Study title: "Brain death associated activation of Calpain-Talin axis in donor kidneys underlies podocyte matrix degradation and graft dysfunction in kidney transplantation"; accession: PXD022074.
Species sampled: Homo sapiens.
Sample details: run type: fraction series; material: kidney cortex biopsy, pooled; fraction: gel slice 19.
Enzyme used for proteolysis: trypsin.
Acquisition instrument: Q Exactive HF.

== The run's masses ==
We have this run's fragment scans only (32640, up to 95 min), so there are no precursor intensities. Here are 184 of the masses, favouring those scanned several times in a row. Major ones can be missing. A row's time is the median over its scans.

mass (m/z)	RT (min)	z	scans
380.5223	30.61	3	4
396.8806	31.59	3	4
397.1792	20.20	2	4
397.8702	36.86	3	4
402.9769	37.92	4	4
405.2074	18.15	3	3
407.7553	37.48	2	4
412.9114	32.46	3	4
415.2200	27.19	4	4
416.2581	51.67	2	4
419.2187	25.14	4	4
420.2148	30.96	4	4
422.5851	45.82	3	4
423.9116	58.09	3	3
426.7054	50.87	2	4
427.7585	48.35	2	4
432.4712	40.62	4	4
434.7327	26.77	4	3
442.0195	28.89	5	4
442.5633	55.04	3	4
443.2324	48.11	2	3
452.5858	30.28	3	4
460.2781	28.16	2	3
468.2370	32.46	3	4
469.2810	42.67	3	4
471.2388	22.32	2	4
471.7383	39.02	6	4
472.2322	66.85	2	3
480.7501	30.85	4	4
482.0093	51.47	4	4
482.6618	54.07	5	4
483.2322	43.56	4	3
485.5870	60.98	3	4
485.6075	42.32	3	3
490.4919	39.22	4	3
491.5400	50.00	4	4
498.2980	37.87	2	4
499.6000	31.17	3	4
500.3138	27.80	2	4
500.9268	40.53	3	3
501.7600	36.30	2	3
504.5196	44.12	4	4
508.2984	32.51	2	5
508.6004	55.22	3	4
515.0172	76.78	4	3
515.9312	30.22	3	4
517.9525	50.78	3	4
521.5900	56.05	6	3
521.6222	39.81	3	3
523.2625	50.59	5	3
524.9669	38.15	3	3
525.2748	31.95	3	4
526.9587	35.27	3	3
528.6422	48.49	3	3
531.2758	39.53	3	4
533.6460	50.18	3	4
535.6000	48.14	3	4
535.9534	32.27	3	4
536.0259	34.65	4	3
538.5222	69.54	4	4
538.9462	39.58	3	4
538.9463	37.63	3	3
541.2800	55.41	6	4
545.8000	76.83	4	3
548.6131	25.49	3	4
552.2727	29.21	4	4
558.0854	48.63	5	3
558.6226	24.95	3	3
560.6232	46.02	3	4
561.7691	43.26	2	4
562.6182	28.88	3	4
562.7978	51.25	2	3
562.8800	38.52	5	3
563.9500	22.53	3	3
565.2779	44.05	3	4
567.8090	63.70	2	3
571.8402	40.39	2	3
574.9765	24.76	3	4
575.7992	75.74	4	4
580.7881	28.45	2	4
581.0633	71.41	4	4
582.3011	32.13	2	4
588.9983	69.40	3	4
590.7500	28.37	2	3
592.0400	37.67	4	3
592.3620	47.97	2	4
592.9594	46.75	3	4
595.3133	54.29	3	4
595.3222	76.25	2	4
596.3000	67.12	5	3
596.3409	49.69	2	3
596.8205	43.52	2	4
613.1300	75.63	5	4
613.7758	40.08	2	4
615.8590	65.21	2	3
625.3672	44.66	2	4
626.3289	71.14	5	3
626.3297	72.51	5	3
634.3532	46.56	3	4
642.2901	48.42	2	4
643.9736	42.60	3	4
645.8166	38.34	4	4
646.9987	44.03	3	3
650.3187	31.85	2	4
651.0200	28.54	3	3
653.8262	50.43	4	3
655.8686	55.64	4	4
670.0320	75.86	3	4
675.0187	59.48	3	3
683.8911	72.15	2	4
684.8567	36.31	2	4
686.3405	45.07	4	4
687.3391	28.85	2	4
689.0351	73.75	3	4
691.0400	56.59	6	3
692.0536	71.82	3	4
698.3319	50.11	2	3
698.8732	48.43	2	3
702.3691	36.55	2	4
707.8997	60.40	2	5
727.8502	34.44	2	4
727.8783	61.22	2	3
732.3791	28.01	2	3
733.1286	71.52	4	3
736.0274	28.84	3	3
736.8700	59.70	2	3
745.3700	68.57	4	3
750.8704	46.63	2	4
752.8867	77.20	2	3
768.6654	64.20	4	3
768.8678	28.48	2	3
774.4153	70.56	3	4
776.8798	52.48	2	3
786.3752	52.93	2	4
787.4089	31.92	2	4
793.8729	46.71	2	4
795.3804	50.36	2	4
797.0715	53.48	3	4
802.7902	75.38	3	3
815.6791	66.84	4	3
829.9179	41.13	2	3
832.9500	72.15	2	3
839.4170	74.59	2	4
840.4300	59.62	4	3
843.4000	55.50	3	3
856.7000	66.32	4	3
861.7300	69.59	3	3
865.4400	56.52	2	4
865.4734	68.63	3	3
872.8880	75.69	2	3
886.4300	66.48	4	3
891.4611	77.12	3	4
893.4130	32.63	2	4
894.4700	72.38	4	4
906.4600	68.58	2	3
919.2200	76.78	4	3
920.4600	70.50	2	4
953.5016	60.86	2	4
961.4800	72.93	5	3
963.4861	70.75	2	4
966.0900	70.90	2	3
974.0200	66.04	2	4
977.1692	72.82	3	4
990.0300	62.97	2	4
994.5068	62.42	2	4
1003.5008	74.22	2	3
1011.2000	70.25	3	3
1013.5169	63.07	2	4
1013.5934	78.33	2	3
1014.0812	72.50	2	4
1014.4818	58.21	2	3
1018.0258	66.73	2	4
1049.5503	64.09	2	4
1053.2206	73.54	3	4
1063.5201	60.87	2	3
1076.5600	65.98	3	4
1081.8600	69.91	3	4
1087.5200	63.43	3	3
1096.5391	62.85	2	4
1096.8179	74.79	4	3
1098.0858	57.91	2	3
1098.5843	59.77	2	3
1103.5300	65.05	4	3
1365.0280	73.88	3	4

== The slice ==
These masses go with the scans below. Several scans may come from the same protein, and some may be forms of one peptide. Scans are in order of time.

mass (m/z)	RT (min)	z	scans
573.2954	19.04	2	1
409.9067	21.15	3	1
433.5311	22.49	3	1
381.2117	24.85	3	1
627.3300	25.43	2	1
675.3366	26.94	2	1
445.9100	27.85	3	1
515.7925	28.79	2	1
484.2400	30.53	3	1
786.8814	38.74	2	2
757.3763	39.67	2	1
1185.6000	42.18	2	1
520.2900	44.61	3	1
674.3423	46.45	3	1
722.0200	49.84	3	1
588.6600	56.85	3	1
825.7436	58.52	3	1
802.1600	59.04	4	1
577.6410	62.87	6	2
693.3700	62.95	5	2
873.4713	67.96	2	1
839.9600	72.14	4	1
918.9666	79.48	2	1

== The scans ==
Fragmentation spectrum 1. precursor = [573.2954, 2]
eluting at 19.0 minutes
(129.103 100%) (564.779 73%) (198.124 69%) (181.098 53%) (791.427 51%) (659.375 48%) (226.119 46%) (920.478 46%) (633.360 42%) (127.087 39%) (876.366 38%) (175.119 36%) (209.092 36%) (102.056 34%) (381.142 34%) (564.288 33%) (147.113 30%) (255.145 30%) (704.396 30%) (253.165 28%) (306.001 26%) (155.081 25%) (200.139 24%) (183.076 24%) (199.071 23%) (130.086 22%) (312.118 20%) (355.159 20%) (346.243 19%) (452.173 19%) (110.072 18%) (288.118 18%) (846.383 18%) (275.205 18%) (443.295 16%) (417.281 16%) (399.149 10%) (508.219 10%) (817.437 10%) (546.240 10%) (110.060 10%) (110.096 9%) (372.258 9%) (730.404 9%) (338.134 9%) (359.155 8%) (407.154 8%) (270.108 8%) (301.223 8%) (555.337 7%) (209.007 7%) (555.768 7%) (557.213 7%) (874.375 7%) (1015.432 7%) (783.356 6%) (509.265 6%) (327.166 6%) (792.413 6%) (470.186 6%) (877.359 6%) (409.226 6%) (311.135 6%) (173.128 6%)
Assignment: (+26)-QAESASEAAKK
Estimated probability: 0.80
From: B-cell receptor-associated protein 31 (BCAP31, P51572), if the peptide is right
Labelled peaks:
y1 +K: 147.113
y2 +K: 275.205
y3 +A: 346.243
y4 +A: 417.281
y6 +SE: 633.360
y7 +A: 704.396
y8 +S: 791.427
y9 +E: 920.478
b1 +(+26)-Q: 155.081
b2 +A: 226.119
b3 +E: 355.159
y1-H2O: 129.103
y1-NH3: 130.086
b2-NH3: 209.092
b3-NH3: 338.134
a1: 127.087
a2: 198.124
a3: 327.166
precursor-H2O(2+): 564.288
precursor-NH3(2+): 564.779
internal AK: 200.139
internal AES-H2O: 270.108
internal AES: 288.118
internal AESA: 359.155
immonium E: 102.056

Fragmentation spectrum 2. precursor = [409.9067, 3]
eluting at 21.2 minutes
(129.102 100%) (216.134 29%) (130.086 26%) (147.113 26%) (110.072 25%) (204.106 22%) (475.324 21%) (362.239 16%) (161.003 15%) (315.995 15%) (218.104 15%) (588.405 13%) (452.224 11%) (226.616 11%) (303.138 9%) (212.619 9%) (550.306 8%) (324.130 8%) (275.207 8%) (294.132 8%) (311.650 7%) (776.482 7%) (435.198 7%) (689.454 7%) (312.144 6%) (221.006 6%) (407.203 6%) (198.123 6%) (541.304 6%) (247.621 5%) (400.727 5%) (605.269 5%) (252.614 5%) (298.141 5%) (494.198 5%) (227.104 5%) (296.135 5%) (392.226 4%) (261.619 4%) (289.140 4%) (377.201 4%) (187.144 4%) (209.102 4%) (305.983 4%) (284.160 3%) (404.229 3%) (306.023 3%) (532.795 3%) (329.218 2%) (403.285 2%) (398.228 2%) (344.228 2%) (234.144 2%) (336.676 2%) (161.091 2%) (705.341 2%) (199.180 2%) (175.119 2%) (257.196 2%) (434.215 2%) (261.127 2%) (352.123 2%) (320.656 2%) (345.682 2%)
Assignment: KDAHSTLLSKK
Estimated probability: 0.99
From: Protein NipSnap homolog 1 (NIPSNAP1, Q9BPW8)
Labelled peaks:
y1 +K: 147.113
y2 +K: 275.207
y3 +S: 362.239
y4 +L: 475.324
y5 +L: 588.405
y6 +T: 689.454
y7 +S: 776.482
y10(2+) +DAH: 550.306
b4: 452.224
b4(2+): 226.616
b6(2+) +ST: 320.656
b7(2+) +L: 377.201
b10(2+) +LSK: 541.304
y1-H2O: 129.102
y1-NH3: 130.086
y2-H2O: 257.196
y3-H2O: 344.228
b2-NH3: 227.104
b3-NH3: 298.141
b4-H2O: 434.215
b4-NH3: 435.198
b4-NH3(2+): 218.104
b5-H2O(2+): 261.127
b5-NH3(2+): 261.619
b6-H2O(2+): 311.650
b6-NH3(2+): 312.144
b10-NH3(2+): 532.795
a2: 216.134
precursor-NH3(3+): 404.229
internal AH: 209.102
internal AHS: 296.135
internal DAH: 324.130
internal LSK: 329.218
immonium H: 110.072

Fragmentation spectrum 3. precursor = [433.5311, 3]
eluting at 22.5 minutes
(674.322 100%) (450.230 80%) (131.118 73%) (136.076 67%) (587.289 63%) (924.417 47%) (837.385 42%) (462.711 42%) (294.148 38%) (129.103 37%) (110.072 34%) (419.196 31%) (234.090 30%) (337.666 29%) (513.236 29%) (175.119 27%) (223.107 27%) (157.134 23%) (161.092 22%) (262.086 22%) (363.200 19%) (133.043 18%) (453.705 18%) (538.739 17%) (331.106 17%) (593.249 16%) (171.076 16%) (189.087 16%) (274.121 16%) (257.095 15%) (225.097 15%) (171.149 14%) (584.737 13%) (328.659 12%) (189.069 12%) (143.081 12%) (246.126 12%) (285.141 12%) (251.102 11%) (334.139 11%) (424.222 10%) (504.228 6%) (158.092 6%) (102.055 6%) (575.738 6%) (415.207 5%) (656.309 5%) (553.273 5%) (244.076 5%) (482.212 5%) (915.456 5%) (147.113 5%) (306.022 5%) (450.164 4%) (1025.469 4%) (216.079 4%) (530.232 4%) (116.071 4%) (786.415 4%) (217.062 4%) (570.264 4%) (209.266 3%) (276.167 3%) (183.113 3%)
Assignment: LC(cam)TSYSHSSTR
Estimated probability: 0.99
From: Golgi SNAP receptor complex member 1 (GOSR1, O95249)
Labelled peaks:
y1 +R: 175.119
y2 +T: 276.167
y3 +S: 363.200
y4 +S: 450.230
y5 +H: 587.289
y5(2+): 294.148
y6 +S: 674.322
y6(2+): 337.666
y7 +Y: 837.385
y7(2+): 419.196
y8 +S: 924.417
y8(2+): 462.711
y9 +T: 1025.469
y9(2+): 513.236
y10(2+) +C(cam): 593.249
b2 +LC(cam): 274.121
y1-NH3: 158.092
y5-NH3: 570.264
y5-H2O(2+): 285.141
y6-H2O: 656.309
y6-H2O(2+): 328.659
y8-H2O(2+): 453.705
y9-H2O(2+): 504.228
y10-NH3(2+): 584.737
a2: 246.126
internal TS-CO: 161.092
internal TS-H2O: 171.076
internal TS: 189.087
internal SY-CO: 223.107
internal SH: 225.097
internal C(cam)T-CO: 234.090
internal C(cam)T-H2O: 244.076
internal SY: 251.102
internal C(cam)T: 262.086
immonium H: 110.072
immonium C(cam): 133.043
immonium Y: 136.076

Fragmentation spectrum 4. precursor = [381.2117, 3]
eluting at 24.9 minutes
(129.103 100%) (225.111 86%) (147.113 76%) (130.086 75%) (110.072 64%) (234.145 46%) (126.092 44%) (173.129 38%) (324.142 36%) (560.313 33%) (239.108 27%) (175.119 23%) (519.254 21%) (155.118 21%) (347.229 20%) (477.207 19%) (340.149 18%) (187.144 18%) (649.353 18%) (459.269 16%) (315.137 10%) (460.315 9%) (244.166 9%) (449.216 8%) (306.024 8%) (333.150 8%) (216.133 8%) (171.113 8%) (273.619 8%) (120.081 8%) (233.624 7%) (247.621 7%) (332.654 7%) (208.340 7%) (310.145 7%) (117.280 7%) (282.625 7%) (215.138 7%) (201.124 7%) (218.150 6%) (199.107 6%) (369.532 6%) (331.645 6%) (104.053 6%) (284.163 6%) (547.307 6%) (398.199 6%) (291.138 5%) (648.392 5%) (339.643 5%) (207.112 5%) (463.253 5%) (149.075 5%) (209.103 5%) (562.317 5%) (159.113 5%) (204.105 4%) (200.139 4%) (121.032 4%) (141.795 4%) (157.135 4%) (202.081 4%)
Assignment: (ac)-KDAHSTLLSK
Estimated probability: 0.85
From: Protein NipSnap homolog 1 (NIPSNAP1, Q9BPW8)
Labelled peaks:
y1 +K: 147.113
y2 +S: 234.145
y3 +L: 347.229
y4 +L: 460.315
y6 +ST: 648.392
b1 +(ac)-K: 171.113
b4(2+) +DAH: 247.621
b5(2+) +S: 291.138
b7(2+) +TL: 398.199
y1-H2O: 129.103
y1-NH3: 130.086
y2-H2O: 216.133
b3-NH3: 340.149
b4-NH3: 477.207
b4-NH3(2+): 239.108
b5-NH3(2+): 282.625
b6-H2O(2+): 332.654
b6-NH3(2+): 333.150
immonium H: 110.072

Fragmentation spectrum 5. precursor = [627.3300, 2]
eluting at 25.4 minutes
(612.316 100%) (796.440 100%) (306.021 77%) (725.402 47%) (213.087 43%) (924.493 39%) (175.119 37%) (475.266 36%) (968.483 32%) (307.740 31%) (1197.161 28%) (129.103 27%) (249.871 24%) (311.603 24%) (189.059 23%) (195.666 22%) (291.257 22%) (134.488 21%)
Assignment: unknown

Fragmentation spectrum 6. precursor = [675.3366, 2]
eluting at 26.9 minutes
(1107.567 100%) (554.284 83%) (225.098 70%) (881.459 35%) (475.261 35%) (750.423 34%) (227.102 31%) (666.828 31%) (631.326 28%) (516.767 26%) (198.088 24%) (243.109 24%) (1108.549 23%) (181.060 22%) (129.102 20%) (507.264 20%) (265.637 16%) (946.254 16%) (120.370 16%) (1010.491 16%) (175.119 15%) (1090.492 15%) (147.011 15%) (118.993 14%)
Assignment: QNPEMFKQTAR
Estimated probability: 0.99
From: Ubiquitin-conjugating enzyme E2 K (UBE2K, P61086)
Labelled peaks:
y1 +R: 175.119
y4 +QTA: 475.261
y6 +FK: 750.423
y7 +M: 881.459
y8 +E: 1010.491
y9 +P: 1107.567
y9(2+): 554.284
b2 +QN: 243.109
b2-H2O: 225.098
precursor-NH3(2+): 666.828
internal PE: 227.102

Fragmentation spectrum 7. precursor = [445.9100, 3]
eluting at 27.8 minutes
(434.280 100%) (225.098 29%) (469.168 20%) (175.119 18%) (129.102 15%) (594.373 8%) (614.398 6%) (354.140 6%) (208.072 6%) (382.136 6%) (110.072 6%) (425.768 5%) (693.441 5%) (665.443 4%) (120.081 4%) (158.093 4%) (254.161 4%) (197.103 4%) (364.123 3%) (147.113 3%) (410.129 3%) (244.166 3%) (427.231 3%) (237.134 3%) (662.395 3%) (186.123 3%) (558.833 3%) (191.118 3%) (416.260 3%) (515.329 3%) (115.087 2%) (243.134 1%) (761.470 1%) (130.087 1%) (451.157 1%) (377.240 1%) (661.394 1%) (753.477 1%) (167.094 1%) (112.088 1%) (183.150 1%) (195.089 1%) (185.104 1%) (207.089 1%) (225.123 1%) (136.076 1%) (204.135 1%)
Assignment: SHEDPRVVAAVR
Estimated probability: 0.99
From: Protein NipSnap homolog 3A (NIPSNAP3A, Q9UFN0) (or a close relative)
Labelled peaks:
y1 +R: 175.119
y4 +AAV: 416.260
y5 +V: 515.329
y6 +V: 614.398
y8(2+) +PR: 434.280
b2 +SH: 225.098
b3 +E: 354.140
b4 +D: 469.168
y1-NH3: 158.093
y7-NH3: 753.477
y7-NH3(2+): 377.240
y8-NH3(2+): 425.768
b2-H2O: 207.089
b4-H2O: 451.157
a2: 197.103
internal PR: 254.161
internal HED-H2O: 364.123
internal HED: 382.136
internal PRVVAA: 594.373
immonium H: 110.072
immonium R-NH3: 112.088

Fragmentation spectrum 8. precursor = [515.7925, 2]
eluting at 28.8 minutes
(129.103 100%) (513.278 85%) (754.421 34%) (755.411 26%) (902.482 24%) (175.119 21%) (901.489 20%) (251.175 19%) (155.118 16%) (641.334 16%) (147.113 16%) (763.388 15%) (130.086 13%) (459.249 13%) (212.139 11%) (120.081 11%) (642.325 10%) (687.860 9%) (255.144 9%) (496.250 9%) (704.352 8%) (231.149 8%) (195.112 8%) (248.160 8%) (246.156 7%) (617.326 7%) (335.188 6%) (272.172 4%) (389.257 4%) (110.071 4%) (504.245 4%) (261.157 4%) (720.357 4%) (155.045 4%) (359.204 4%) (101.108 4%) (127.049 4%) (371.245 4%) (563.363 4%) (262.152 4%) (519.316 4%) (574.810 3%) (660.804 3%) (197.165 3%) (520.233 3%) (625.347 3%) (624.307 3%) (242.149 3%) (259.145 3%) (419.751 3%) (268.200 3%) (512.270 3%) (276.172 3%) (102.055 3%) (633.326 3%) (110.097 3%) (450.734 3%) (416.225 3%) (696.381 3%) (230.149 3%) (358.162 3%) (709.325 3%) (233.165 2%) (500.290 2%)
Assignment: KFLQPGSPR at M+1
Estimated probability: 0.90
From: Glutathione S-transferase A1 (GSTA1, P08263) (or a close relative)
Labelled peaks:
y1 +R: 175.119
y2 +P: 272.172
y3 +S: 359.204
y4 +G: 416.225
y5 +P: 513.278
y6 +Q: 641.334
y7 +L: 754.421
y8 +F: 901.489
b2 +KF: 276.172
b3 +L: 389.257
y2-NH3: 255.144
y5-NH3: 496.250
y6-NH3: 624.307
b2-NH3: 259.145
b3-H2O: 371.245
b4-NH3: 500.290
a1: 101.108
immonium F: 120.081

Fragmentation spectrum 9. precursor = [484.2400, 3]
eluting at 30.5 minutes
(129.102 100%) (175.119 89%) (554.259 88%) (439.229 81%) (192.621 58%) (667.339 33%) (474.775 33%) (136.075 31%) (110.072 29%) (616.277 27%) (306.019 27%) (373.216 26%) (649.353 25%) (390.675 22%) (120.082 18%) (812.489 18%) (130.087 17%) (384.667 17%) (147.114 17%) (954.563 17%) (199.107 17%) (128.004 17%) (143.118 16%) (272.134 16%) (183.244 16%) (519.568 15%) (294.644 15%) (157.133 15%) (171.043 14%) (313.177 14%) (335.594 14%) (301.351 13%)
Assignment: TPKEC(cam)PAIDYTR
Estimated probability: 0.90
From: MOB-like protein phocein (MOB4, Q9Y3A3)
Labelled peaks:
y1 +R: 175.119
y3 +YT: 439.229
y4 +D: 554.259
y5 +I: 667.339
b2 +TP: 199.107
b5 +KEC(cam): 616.277
immonium Y: 136.075

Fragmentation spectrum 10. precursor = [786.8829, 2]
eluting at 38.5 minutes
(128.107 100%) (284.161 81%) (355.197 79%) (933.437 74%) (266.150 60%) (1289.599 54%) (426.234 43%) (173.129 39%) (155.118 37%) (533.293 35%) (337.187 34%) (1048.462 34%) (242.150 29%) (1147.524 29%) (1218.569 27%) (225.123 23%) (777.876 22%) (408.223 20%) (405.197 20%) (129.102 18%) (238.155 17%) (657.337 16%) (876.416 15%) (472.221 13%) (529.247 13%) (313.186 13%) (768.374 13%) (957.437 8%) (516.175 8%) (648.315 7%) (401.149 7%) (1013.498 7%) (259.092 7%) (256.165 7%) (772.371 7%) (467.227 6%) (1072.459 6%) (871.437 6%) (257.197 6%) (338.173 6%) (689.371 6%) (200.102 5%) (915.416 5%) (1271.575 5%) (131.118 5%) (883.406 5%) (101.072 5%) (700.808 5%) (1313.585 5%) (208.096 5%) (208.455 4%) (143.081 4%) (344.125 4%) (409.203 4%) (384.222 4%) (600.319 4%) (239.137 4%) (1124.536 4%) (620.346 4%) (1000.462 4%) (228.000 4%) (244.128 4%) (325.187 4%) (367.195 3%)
Assignment: (ac)-LQAAVDGPMDKKEE
Estimated probability: 0.70
From: B-cell receptor-associated protein 31 (BCAP31, P51572), if the peptide is right
Labelled peaks:
y3 +KEE: 405.197
y4 +K: 533.293
y5 +D: 648.315
y7 +PM: 876.416
y8 +G: 933.437
y8(2+): 467.227
y9 +D: 1048.462
y10 +V: 1147.524
y11 +A: 1218.569
y12 +A: 1289.599
b2 +(ac)-LQ: 284.161
b3 +A: 355.197
b4 +A: 426.234
y2-H2O: 259.092
y8-H2O: 915.416
y12-H2O: 1271.575
b2-H2O: 266.150
b3-H2O: 337.187
b3-NH3: 338.173
b4-H2O: 408.223
b4-NH3: 409.203
a1: 128.107
a2: 256.165
precursor-H2O(2+): 777.876
internal AA: 143.081
internal QA: 200.102
internal AAV: 242.150
internal DK: 244.128
internal KK: 257.197
internal DGPM: 401.149
internal PMDK: 472.221
internal PMDKK: 600.319
immonium Q: 101.072

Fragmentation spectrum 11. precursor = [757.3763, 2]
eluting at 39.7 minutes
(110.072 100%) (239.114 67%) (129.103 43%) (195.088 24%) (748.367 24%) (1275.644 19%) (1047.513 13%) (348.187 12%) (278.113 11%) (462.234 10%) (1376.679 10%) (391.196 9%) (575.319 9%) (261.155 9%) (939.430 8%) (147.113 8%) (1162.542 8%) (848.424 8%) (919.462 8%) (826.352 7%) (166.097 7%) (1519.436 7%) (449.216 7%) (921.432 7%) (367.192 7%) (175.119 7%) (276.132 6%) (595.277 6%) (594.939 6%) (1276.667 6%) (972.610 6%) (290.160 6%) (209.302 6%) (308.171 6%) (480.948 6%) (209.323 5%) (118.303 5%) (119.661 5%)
Assignment: HTLDGAAC(cam)LLNSNK
Estimated probability: 0.99
From: MOB-like protein phocein (MOB4, Q9Y3A3)
Labelled peaks:
y1 +K: 147.113
y2 +N: 261.155
y3 +S: 348.187
y4 +N: 462.234
y5 +L: 575.319
y7 +C(cam)L: 848.424
y8 +A: 919.462
y10 +GA: 1047.513
y11 +D: 1162.542
y12 +L: 1275.644
y13 +T: 1376.679
b2 +HT: 239.114
b6: 595.277
b8 +AC(cam): 826.352
b9 +L: 939.430
y1-H2O: 129.103
b4-H2O: 449.216
b9-H2O: 921.432
precursor-H2O(2+): 748.367
immonium H: 110.072

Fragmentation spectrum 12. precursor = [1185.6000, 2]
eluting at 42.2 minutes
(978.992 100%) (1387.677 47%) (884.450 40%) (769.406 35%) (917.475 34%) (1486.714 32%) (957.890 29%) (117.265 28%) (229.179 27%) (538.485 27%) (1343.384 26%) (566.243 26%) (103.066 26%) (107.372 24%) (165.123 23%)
Assignment: GAAVDGGKLDVGNAEVKLEEENR
Estimated probability: 0.60
From: B-cell receptor-associated protein 31 (BCAP31, P51572), if the peptide is right
Labelled peaks:
y7: 917.475
y12: 1387.677
y18(2+): 978.992
b9: 769.406
b10 +D: 884.450

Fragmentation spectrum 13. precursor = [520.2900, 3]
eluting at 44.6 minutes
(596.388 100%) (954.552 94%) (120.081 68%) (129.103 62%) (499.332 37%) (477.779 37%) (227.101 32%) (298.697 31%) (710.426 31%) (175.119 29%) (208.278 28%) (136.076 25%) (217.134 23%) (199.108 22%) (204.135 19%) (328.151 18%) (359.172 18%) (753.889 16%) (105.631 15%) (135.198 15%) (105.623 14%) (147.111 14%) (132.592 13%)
Assignment: IPETYPFNPPKVR at M+1
Estimated probability: 0.90
From: Ubiquitin-conjugating enzyme E2 K (UBE2K, P61086)
Labelled peaks:
y1 +R: 175.119
y4 +PKV: 499.332
y5 +P: 596.388
y5(2+): 298.697
y6 +N: 710.426
y8 +PF: 954.552
y8(2+): 477.779
internal PE-CO: 199.108
internal PE: 227.101
internal PET: 328.151
internal PFN: 359.172
immonium F: 120.081
immonium Y: 136.076

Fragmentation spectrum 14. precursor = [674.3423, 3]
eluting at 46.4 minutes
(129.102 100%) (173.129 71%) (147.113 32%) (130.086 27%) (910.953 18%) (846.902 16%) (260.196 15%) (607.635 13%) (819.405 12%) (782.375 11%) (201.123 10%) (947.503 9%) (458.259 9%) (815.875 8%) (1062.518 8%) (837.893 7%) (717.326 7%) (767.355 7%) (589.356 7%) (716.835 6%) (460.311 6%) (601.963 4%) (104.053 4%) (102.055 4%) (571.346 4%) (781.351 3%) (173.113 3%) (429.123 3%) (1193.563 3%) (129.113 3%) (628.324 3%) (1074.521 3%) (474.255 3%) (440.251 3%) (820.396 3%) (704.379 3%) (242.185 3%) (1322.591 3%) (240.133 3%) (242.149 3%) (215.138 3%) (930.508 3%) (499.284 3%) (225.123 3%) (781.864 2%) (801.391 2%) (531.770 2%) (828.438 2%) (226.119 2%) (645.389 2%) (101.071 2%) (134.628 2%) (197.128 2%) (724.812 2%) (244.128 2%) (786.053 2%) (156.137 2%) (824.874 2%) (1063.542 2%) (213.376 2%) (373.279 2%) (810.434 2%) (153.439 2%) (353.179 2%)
Assignment: SLKELQEMDKDDESLIK
Estimated probability: 0.99
From: Rho GDP-dissociation inhibitor 2 (ARHGDIB, P52566)
Labelled peaks:
y1 +K: 147.113
y2 +I: 260.196
y3 +L: 373.279
y4 +S: 460.311
y5 +E: 589.356
y6 +D: 704.379
y7 +D: 819.405
y8 +K: 947.503
y8(2+): 474.255
y9 +D: 1062.518
y9(2+): 531.770
y10 +M: 1193.563
y11 +E: 1322.591
y13(2+) +LQ: 782.375
y14(2+) +E: 846.902
y15(2+) +K: 910.953
y15(3+): 607.635
b2 +SL: 201.123
b4 +KE: 458.259
b5 +L: 571.346
b7 +QE: 828.438
b9 +MD: 1074.521
b12(2+) +KDD: 716.835
b13(2+) +E: 781.351
b14(2+) +S: 824.874
y1-H2O: 129.102
y1-NH3: 130.086
y2-H2O: 242.185
y7-H2O: 801.391
y12-NH3(2+): 717.326
y14-H2O(2+): 837.893
b4-H2O: 440.251
b7-H2O: 810.434
b14-H2O(2+): 815.875
a2: 173.129
internal LQ: 242.149
internal DK: 244.128
internal KELQ: 499.284
immonium Q: 101.071
immonium E: 102.055
immonium M: 104.053

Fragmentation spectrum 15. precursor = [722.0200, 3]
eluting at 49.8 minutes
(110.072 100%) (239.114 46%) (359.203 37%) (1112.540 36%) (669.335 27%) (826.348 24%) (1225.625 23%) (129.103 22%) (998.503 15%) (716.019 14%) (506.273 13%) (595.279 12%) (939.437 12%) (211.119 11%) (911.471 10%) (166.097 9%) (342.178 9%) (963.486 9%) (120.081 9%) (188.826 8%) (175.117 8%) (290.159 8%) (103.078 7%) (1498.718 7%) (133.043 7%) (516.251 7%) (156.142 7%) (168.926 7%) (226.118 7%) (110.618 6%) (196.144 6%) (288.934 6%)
Against scan 11, the neutral mass is about 650.30 Da heavier. Shared peaks include that scan's b2, b6, b8 and b9. Shifted by that mass: scan 11's y2 to 911.471 (y7 here), y3 to 998.503 (y8 here), y4 to 1112.540 (y9 here), y5 to 1225.625 (y10 here), y7 to 1498.718 (y12 here).
Assignment: HTLDGAAC(cam)LLNSNKYFPSR
Estimated probability: 0.90
From: MOB-like protein phocein (MOB4, Q9Y3A3)
Labelled peaks:
y1 +R: 175.117
y3 +PS: 359.203
y4 +F: 506.273
y5 +Y: 669.335
y7 +NK: 911.471
y8 +S: 998.503
y9 +N: 1112.540
y10 +L: 1225.625
y12 +C(cam)L: 1498.718
y17(2+): 963.486
b2 +HT: 239.114
b6: 595.279
b8 +AC(cam): 826.348
b9 +L: 939.437
y3-NH3: 342.178
a2: 211.119
precursor-H2O(3+): 716.019
immonium H: 110.072
immonium F: 120.081
immonium C(cam): 133.043

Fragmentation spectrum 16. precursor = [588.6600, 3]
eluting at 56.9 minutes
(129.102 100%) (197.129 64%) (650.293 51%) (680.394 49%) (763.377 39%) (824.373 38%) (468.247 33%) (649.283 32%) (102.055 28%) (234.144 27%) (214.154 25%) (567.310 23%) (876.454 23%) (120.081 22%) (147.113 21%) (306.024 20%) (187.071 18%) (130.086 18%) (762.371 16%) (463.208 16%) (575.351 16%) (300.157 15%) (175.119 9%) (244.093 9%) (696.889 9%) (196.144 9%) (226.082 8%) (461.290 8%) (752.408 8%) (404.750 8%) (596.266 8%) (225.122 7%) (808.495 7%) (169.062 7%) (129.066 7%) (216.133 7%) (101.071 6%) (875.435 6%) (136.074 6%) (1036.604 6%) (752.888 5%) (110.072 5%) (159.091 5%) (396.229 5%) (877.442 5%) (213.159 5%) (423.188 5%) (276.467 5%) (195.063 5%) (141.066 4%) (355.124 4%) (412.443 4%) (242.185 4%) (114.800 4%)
Assignment: QLENELDLKLVSFSK at M+1
Estimated probability: 0.99
From: Golgi SNAP receptor complex member 1 (GOSR1, O95249)
Labelled peaks:
y1 +K: 147.113
y2 +S: 234.144
y4 +SF: 468.247
y5 +V: 567.310
y6 +L: 680.394
y7 +K: 808.495
y7(2+): 404.750
y8(2+) +L: 461.290
y9 +D: 1036.604
y10(2+) +L: 575.351
y12(2+) +NE: 696.889
y1-H2O: 129.102
y1-NH3: 130.086
y2-H2O: 216.133
y7-NH3(2+): 396.229
y13-H2O(2+): 752.408
y13-NH3(2+): 752.888
b2-NH3: 225.122
b5-H2O: 596.266
b7-H2O: 824.373
a1: 101.071
a2: 214.154
immonium E: 102.055
immonium F: 120.081

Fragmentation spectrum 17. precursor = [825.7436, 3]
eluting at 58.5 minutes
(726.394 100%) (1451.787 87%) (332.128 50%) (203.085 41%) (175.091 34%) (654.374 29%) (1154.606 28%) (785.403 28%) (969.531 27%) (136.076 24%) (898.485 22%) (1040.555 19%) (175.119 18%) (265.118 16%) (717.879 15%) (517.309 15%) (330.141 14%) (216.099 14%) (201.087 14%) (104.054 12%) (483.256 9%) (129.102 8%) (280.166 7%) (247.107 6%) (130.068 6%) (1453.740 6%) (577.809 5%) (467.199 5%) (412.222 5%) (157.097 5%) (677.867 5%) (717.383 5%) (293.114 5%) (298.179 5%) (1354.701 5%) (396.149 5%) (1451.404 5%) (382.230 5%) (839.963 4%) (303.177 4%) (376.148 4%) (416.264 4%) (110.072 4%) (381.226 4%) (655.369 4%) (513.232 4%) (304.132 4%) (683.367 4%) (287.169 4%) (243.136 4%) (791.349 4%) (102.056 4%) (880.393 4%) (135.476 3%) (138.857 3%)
Assignment: MAEYTNSAGVPSLNAALMHTLQR
Estimated probability: 0.99
From: Golgi SNAP receptor complex member 1 (GOSR1, O95249)
Labelled peaks:
y1 +R: 175.119
y2 +Q: 303.177
y3 +L: 416.264
y4 +T: 517.309
y5 +H: 654.374
y6 +M: 785.403
y7 +L: 898.485
y8 +A: 969.531
y9 +A: 1040.555
y10 +N: 1154.606
y10(2+): 577.809
y12 +SL: 1354.701
y12(2+): 677.867
y13 +P: 1451.787
y13(2+): 726.394
y16(2+) +AGV: 839.963
b2 +MA: 203.085
b3 +E: 332.128
y13-H2O(2+): 717.383
y13-NH3(2+): 717.879
a2: 175.091
a3: 304.132
internal GV-CO: 129.102
internal GV: 157.097
internal AE: 201.087
internal TN: 216.099
internal YT-H2O: 247.107
internal YT: 265.118
internal PSL-H2O: 280.166
internal EY: 293.114
internal PSL: 298.179
internal NSAG: 330.141
internal PSLN: 412.222
internal PSLNA: 483.256
immonium E: 102.056
immonium M: 104.054
immonium H: 110.072
immonium Y: 136.076

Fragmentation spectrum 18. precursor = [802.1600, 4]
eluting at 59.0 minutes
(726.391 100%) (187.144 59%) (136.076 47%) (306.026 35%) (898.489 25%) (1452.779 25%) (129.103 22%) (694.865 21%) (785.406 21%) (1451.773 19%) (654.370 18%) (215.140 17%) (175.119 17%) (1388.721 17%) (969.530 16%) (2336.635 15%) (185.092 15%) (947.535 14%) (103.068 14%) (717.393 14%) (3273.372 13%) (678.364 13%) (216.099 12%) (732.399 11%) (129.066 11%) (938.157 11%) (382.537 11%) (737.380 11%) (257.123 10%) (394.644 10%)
Assignment: LTGVNDKMAEYTNSAGVPSLNAALMHTLQR at M+3
Estimated probability: 0.50
From: Golgi SNAP receptor complex member 1 (GOSR1, O95249), if the peptide is right
Labelled peaks:
y1 +R: 175.119
y5: 654.370
y6 +M: 785.406
y7 +L: 898.489
y8 +A: 969.530
y13: 1451.773
y13(2+): 726.391
b2 +LT: 215.140
y13-H2O(2+): 717.393
a2: 187.144
internal AG: 129.066
internal PS: 185.092
internal TN: 216.099
internal NAA: 257.123
immonium Y: 136.076
y13 13C: 1452.779

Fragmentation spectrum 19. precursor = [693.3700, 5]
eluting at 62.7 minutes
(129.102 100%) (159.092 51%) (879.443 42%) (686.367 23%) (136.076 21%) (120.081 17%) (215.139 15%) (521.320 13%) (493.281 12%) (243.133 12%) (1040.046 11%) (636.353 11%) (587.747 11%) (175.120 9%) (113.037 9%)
Assignment: LEKPPKEGVYELATFQMKPGGPALWGDAFKR at M+2
Estimated probability: 0.55
From: Protein NipSnap homolog 3A (NIPSNAP3A, Q9UFN0), if the peptide is right
Labelled peaks:
y1 +R: 175.120
y4 +AFK: 521.320
y5 +D: 636.353
y7 +WG: 879.443
y13(2+): 686.367
b2 +LE: 243.133
a2: 215.139
internal PGGPAL: 493.281
immonium F: 120.081
immonium Y: 136.076
immonium W: 159.092

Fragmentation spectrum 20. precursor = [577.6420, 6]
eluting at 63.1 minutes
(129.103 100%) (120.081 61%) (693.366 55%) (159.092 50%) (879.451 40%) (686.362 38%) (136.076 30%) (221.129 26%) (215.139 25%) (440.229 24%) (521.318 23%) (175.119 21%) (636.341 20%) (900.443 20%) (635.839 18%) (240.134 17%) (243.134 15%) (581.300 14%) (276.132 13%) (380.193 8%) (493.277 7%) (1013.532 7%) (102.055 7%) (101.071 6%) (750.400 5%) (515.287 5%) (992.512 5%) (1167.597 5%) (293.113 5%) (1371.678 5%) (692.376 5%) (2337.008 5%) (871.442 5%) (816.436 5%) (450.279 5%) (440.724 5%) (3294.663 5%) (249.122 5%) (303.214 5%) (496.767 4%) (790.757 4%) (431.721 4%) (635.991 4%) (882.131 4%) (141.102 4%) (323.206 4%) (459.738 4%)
Assignment: LEKPPKEGVYELATFQMKPGGPALWGDAFKR
Estimated probability: 0.90
From: Protein NipSnap homolog 3A (NIPSNAP3A, Q9UFN0)
Labelled peaks:
y1 +R: 175.119
y2 +K: 303.214
y3 +F: 450.279
y4 +A: 521.318
y5 +D: 636.341
y6 +G: 693.366
y7 +W: 879.451
y7(2+): 440.229
y8 +L: 992.512
y8(2+): 496.767
y13(2+): 686.362
y14(2+) +K: 750.400
y17(3+) +FQM: 635.991
b2 +LE: 243.134
b11(2+): 635.839
b12(2+) +L: 692.376
y7-NH3(2+): 431.721
y16-NH3(2+): 871.442
a2: 215.139
internal TF-CO: 221.129
internal TF: 249.122
internal FQ: 276.132
internal YE: 293.113
internal KPP: 323.206
internal PGGPA: 380.193
internal PGGPAL: 493.277
immonium Q: 101.071
immonium E: 102.055
immonium F: 120.081
immonium Y: 136.076
immonium W: 159.092

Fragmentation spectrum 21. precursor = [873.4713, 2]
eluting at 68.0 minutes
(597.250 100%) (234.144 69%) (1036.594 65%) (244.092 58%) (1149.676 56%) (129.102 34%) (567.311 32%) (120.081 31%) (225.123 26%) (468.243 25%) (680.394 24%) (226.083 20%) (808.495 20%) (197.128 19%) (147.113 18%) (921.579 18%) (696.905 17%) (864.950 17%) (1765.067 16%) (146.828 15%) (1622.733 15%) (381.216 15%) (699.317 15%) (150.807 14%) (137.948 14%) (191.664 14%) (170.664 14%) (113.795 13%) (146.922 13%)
Assignment: (pyro)-QLENELDLKLVSFSK
Estimated probability: 0.99
From: Golgi SNAP receptor complex member 1 (GOSR1, O95249)
Labelled peaks:
y1 +K: 147.113
y2 +S: 234.144
y3 +F: 381.216
y4 +S: 468.243
y5 +V: 567.311
y6 +L: 680.394
y7 +K: 808.495
y8 +L: 921.579
y9 +D: 1036.594
y10 +L: 1149.676
b2 +(pyro)-QL: 225.123
b5 +ENE: 597.250
y1-H2O: 129.102
a2: 197.128
precursor-NH3(2+): 864.950
internal EN-H2O: 226.083
internal EN: 244.092
immonium F: 120.081

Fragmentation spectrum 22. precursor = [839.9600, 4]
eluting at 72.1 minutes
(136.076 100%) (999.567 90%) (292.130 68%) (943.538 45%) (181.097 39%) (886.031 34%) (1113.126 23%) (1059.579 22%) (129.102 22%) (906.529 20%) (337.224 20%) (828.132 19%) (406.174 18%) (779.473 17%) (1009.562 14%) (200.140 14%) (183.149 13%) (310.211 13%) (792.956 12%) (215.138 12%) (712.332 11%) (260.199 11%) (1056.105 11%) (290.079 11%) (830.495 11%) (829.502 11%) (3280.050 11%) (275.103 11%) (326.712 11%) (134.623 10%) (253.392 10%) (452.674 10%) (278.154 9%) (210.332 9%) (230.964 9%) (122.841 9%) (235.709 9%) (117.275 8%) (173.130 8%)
Assignment: LTLVC(cam)ESAPGPITMDLTGDLEALKKETIVLK at M+1
Estimated probability: 0.60
From: Rho GDP-dissociation inhibitor 2 (ARHGDIB, P52566), if the peptide is right
Labelled peaks:
y2 +LK: 260.199
y15(2+): 829.502
y16(2+) +L: 886.031
y17(2+) +D: 943.538
y19(2+) +TM: 1059.579
y23(3+): 828.132
b2 +LT: 215.138
y1-H2O: 129.102
b3-H2O: 310.211

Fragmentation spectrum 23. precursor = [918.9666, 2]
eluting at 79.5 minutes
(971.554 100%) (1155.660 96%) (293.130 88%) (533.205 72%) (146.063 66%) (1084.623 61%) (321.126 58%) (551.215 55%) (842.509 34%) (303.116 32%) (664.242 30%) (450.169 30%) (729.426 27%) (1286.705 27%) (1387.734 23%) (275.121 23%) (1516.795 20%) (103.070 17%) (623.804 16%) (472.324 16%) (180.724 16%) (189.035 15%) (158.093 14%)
Assignment: (ac)-MFETMAIEIEQLLAR
Estimated probability: 0.85
From: Golgi SNAP receptor complex member 1 (GOSR1, O95249)
Labelled peaks:
y4: 472.324
y6 +EQ: 729.426
y7 +I: 842.509
y8 +E: 971.554
y9 +I: 1084.623
y10 +A: 1155.660
y11 +M: 1286.705
y12 +T: 1387.734
y13 +E: 1516.795
b2 +(ac)-MF: 321.126
b3 +E: 450.169
b4 +T: 551.215
y1-NH3: 158.093
b2-H2O: 303.116
b4-H2O: 533.205
b5-H2O: 664.242
a1: 146.063
a2: 293.130

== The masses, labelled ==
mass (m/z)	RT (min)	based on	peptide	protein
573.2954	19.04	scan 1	(+26)-QAESASEAAKK (uncertain)	BCAP31, if the peptide is right
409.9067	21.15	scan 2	KDAHSTLLSKK	NIPSNAP1
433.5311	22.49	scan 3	LC(cam)TSYSHSSTR	GOSR1
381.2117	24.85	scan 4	(ac)-KDAHSTLLSK	NIPSNAP1
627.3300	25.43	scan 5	not assigned	-
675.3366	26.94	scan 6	QNPEMFKQTAR	UBE2K
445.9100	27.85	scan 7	SHEDPRVVAAVR	NIPSNAP3A (or a close relative)
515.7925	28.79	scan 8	KFLQPGSPR at M+1	GSTA1 (or a close relative)
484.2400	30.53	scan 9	TPKEC(cam)PAIDYTR	MOB4
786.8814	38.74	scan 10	(ac)-LQAAVDGPMDKKEE (uncertain)	BCAP31, if the peptide is right
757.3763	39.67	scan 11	HTLDGAAC(cam)LLNSNK	MOB4
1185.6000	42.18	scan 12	GAAVDGGKLDVGNAEVKLEEENR (uncertain)	BCAP31, if the peptide is right
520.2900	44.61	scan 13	IPETYPFNPPKVR at M+1	UBE2K
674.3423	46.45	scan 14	SLKELQEMDKDDESLIK	ARHGDIB
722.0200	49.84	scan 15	HTLDGAAC(cam)LLNSNKYFPSR	MOB4
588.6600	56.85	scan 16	QLENELDLKLVSFSK at M+1	GOSR1
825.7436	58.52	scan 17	MAEYTNSAGVPSLNAALMHTLQR	GOSR1
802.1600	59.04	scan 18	LTGVNDKMAEYTNSAGVPSLNAALMHTLQR at M+3 (uncertain)	GOSR1, if the peptide is right
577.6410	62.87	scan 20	LEKPPKEGVYELATFQMKPGGPALWGDAFKR	NIPSNAP3A
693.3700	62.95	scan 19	LEKPPKEGVYELATFQMKPGGPALWGDAFKR at M+2 (uncertain)	NIPSNAP3A, if the peptide is right
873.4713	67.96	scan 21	(pyro)-QLENELDLKLVSFSK	GOSR1
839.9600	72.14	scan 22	LTLVC(cam)ESAPGPITMDLTGDLEALKKETIVLK at M+1 (uncertain)	ARHGDIB, if the peptide is right
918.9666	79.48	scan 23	(ac)-MFETMAIEIEQLLAR	GOSR1

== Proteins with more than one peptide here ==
- Scans 2 and 4: 2 peptides of Protein NipSnap homolog 1 (NIPSNAP1, Q9BPW8). These scans cover residues 56-66 of its 284 residues.
- Scans 3, 16, 17, 21 and 23: 4 peptides of Golgi SNAP receptor complex member 1 (GOSR1, O95249). These scans cover residues 18-43, 66-80 and 88-110 of its 250 residues. Scan 18 may belong here too.
- Scans 6 and 13: 2 peptides of Ubiquitin-conjugating enzyme E2 K (UBE2K, P61086). These scans cover residues 62-74 and 136-146 of its 200 residues.
- Scans 7 and 20: 2 peptides of Protein NipSnap homolog 3A (NIPSNAP3A, Q9UFN0). These scans cover residues 137-167 and 213-224 of its 247 residues. 1 of the peptides could also come from a close relative. Scan 19 may belong here too.
- Scans 9, 11 and 15: 3 peptides of MOB-like protein phocein (MOB4, Q9Y3A3). These scans cover residues 115-145 of its 225 residues.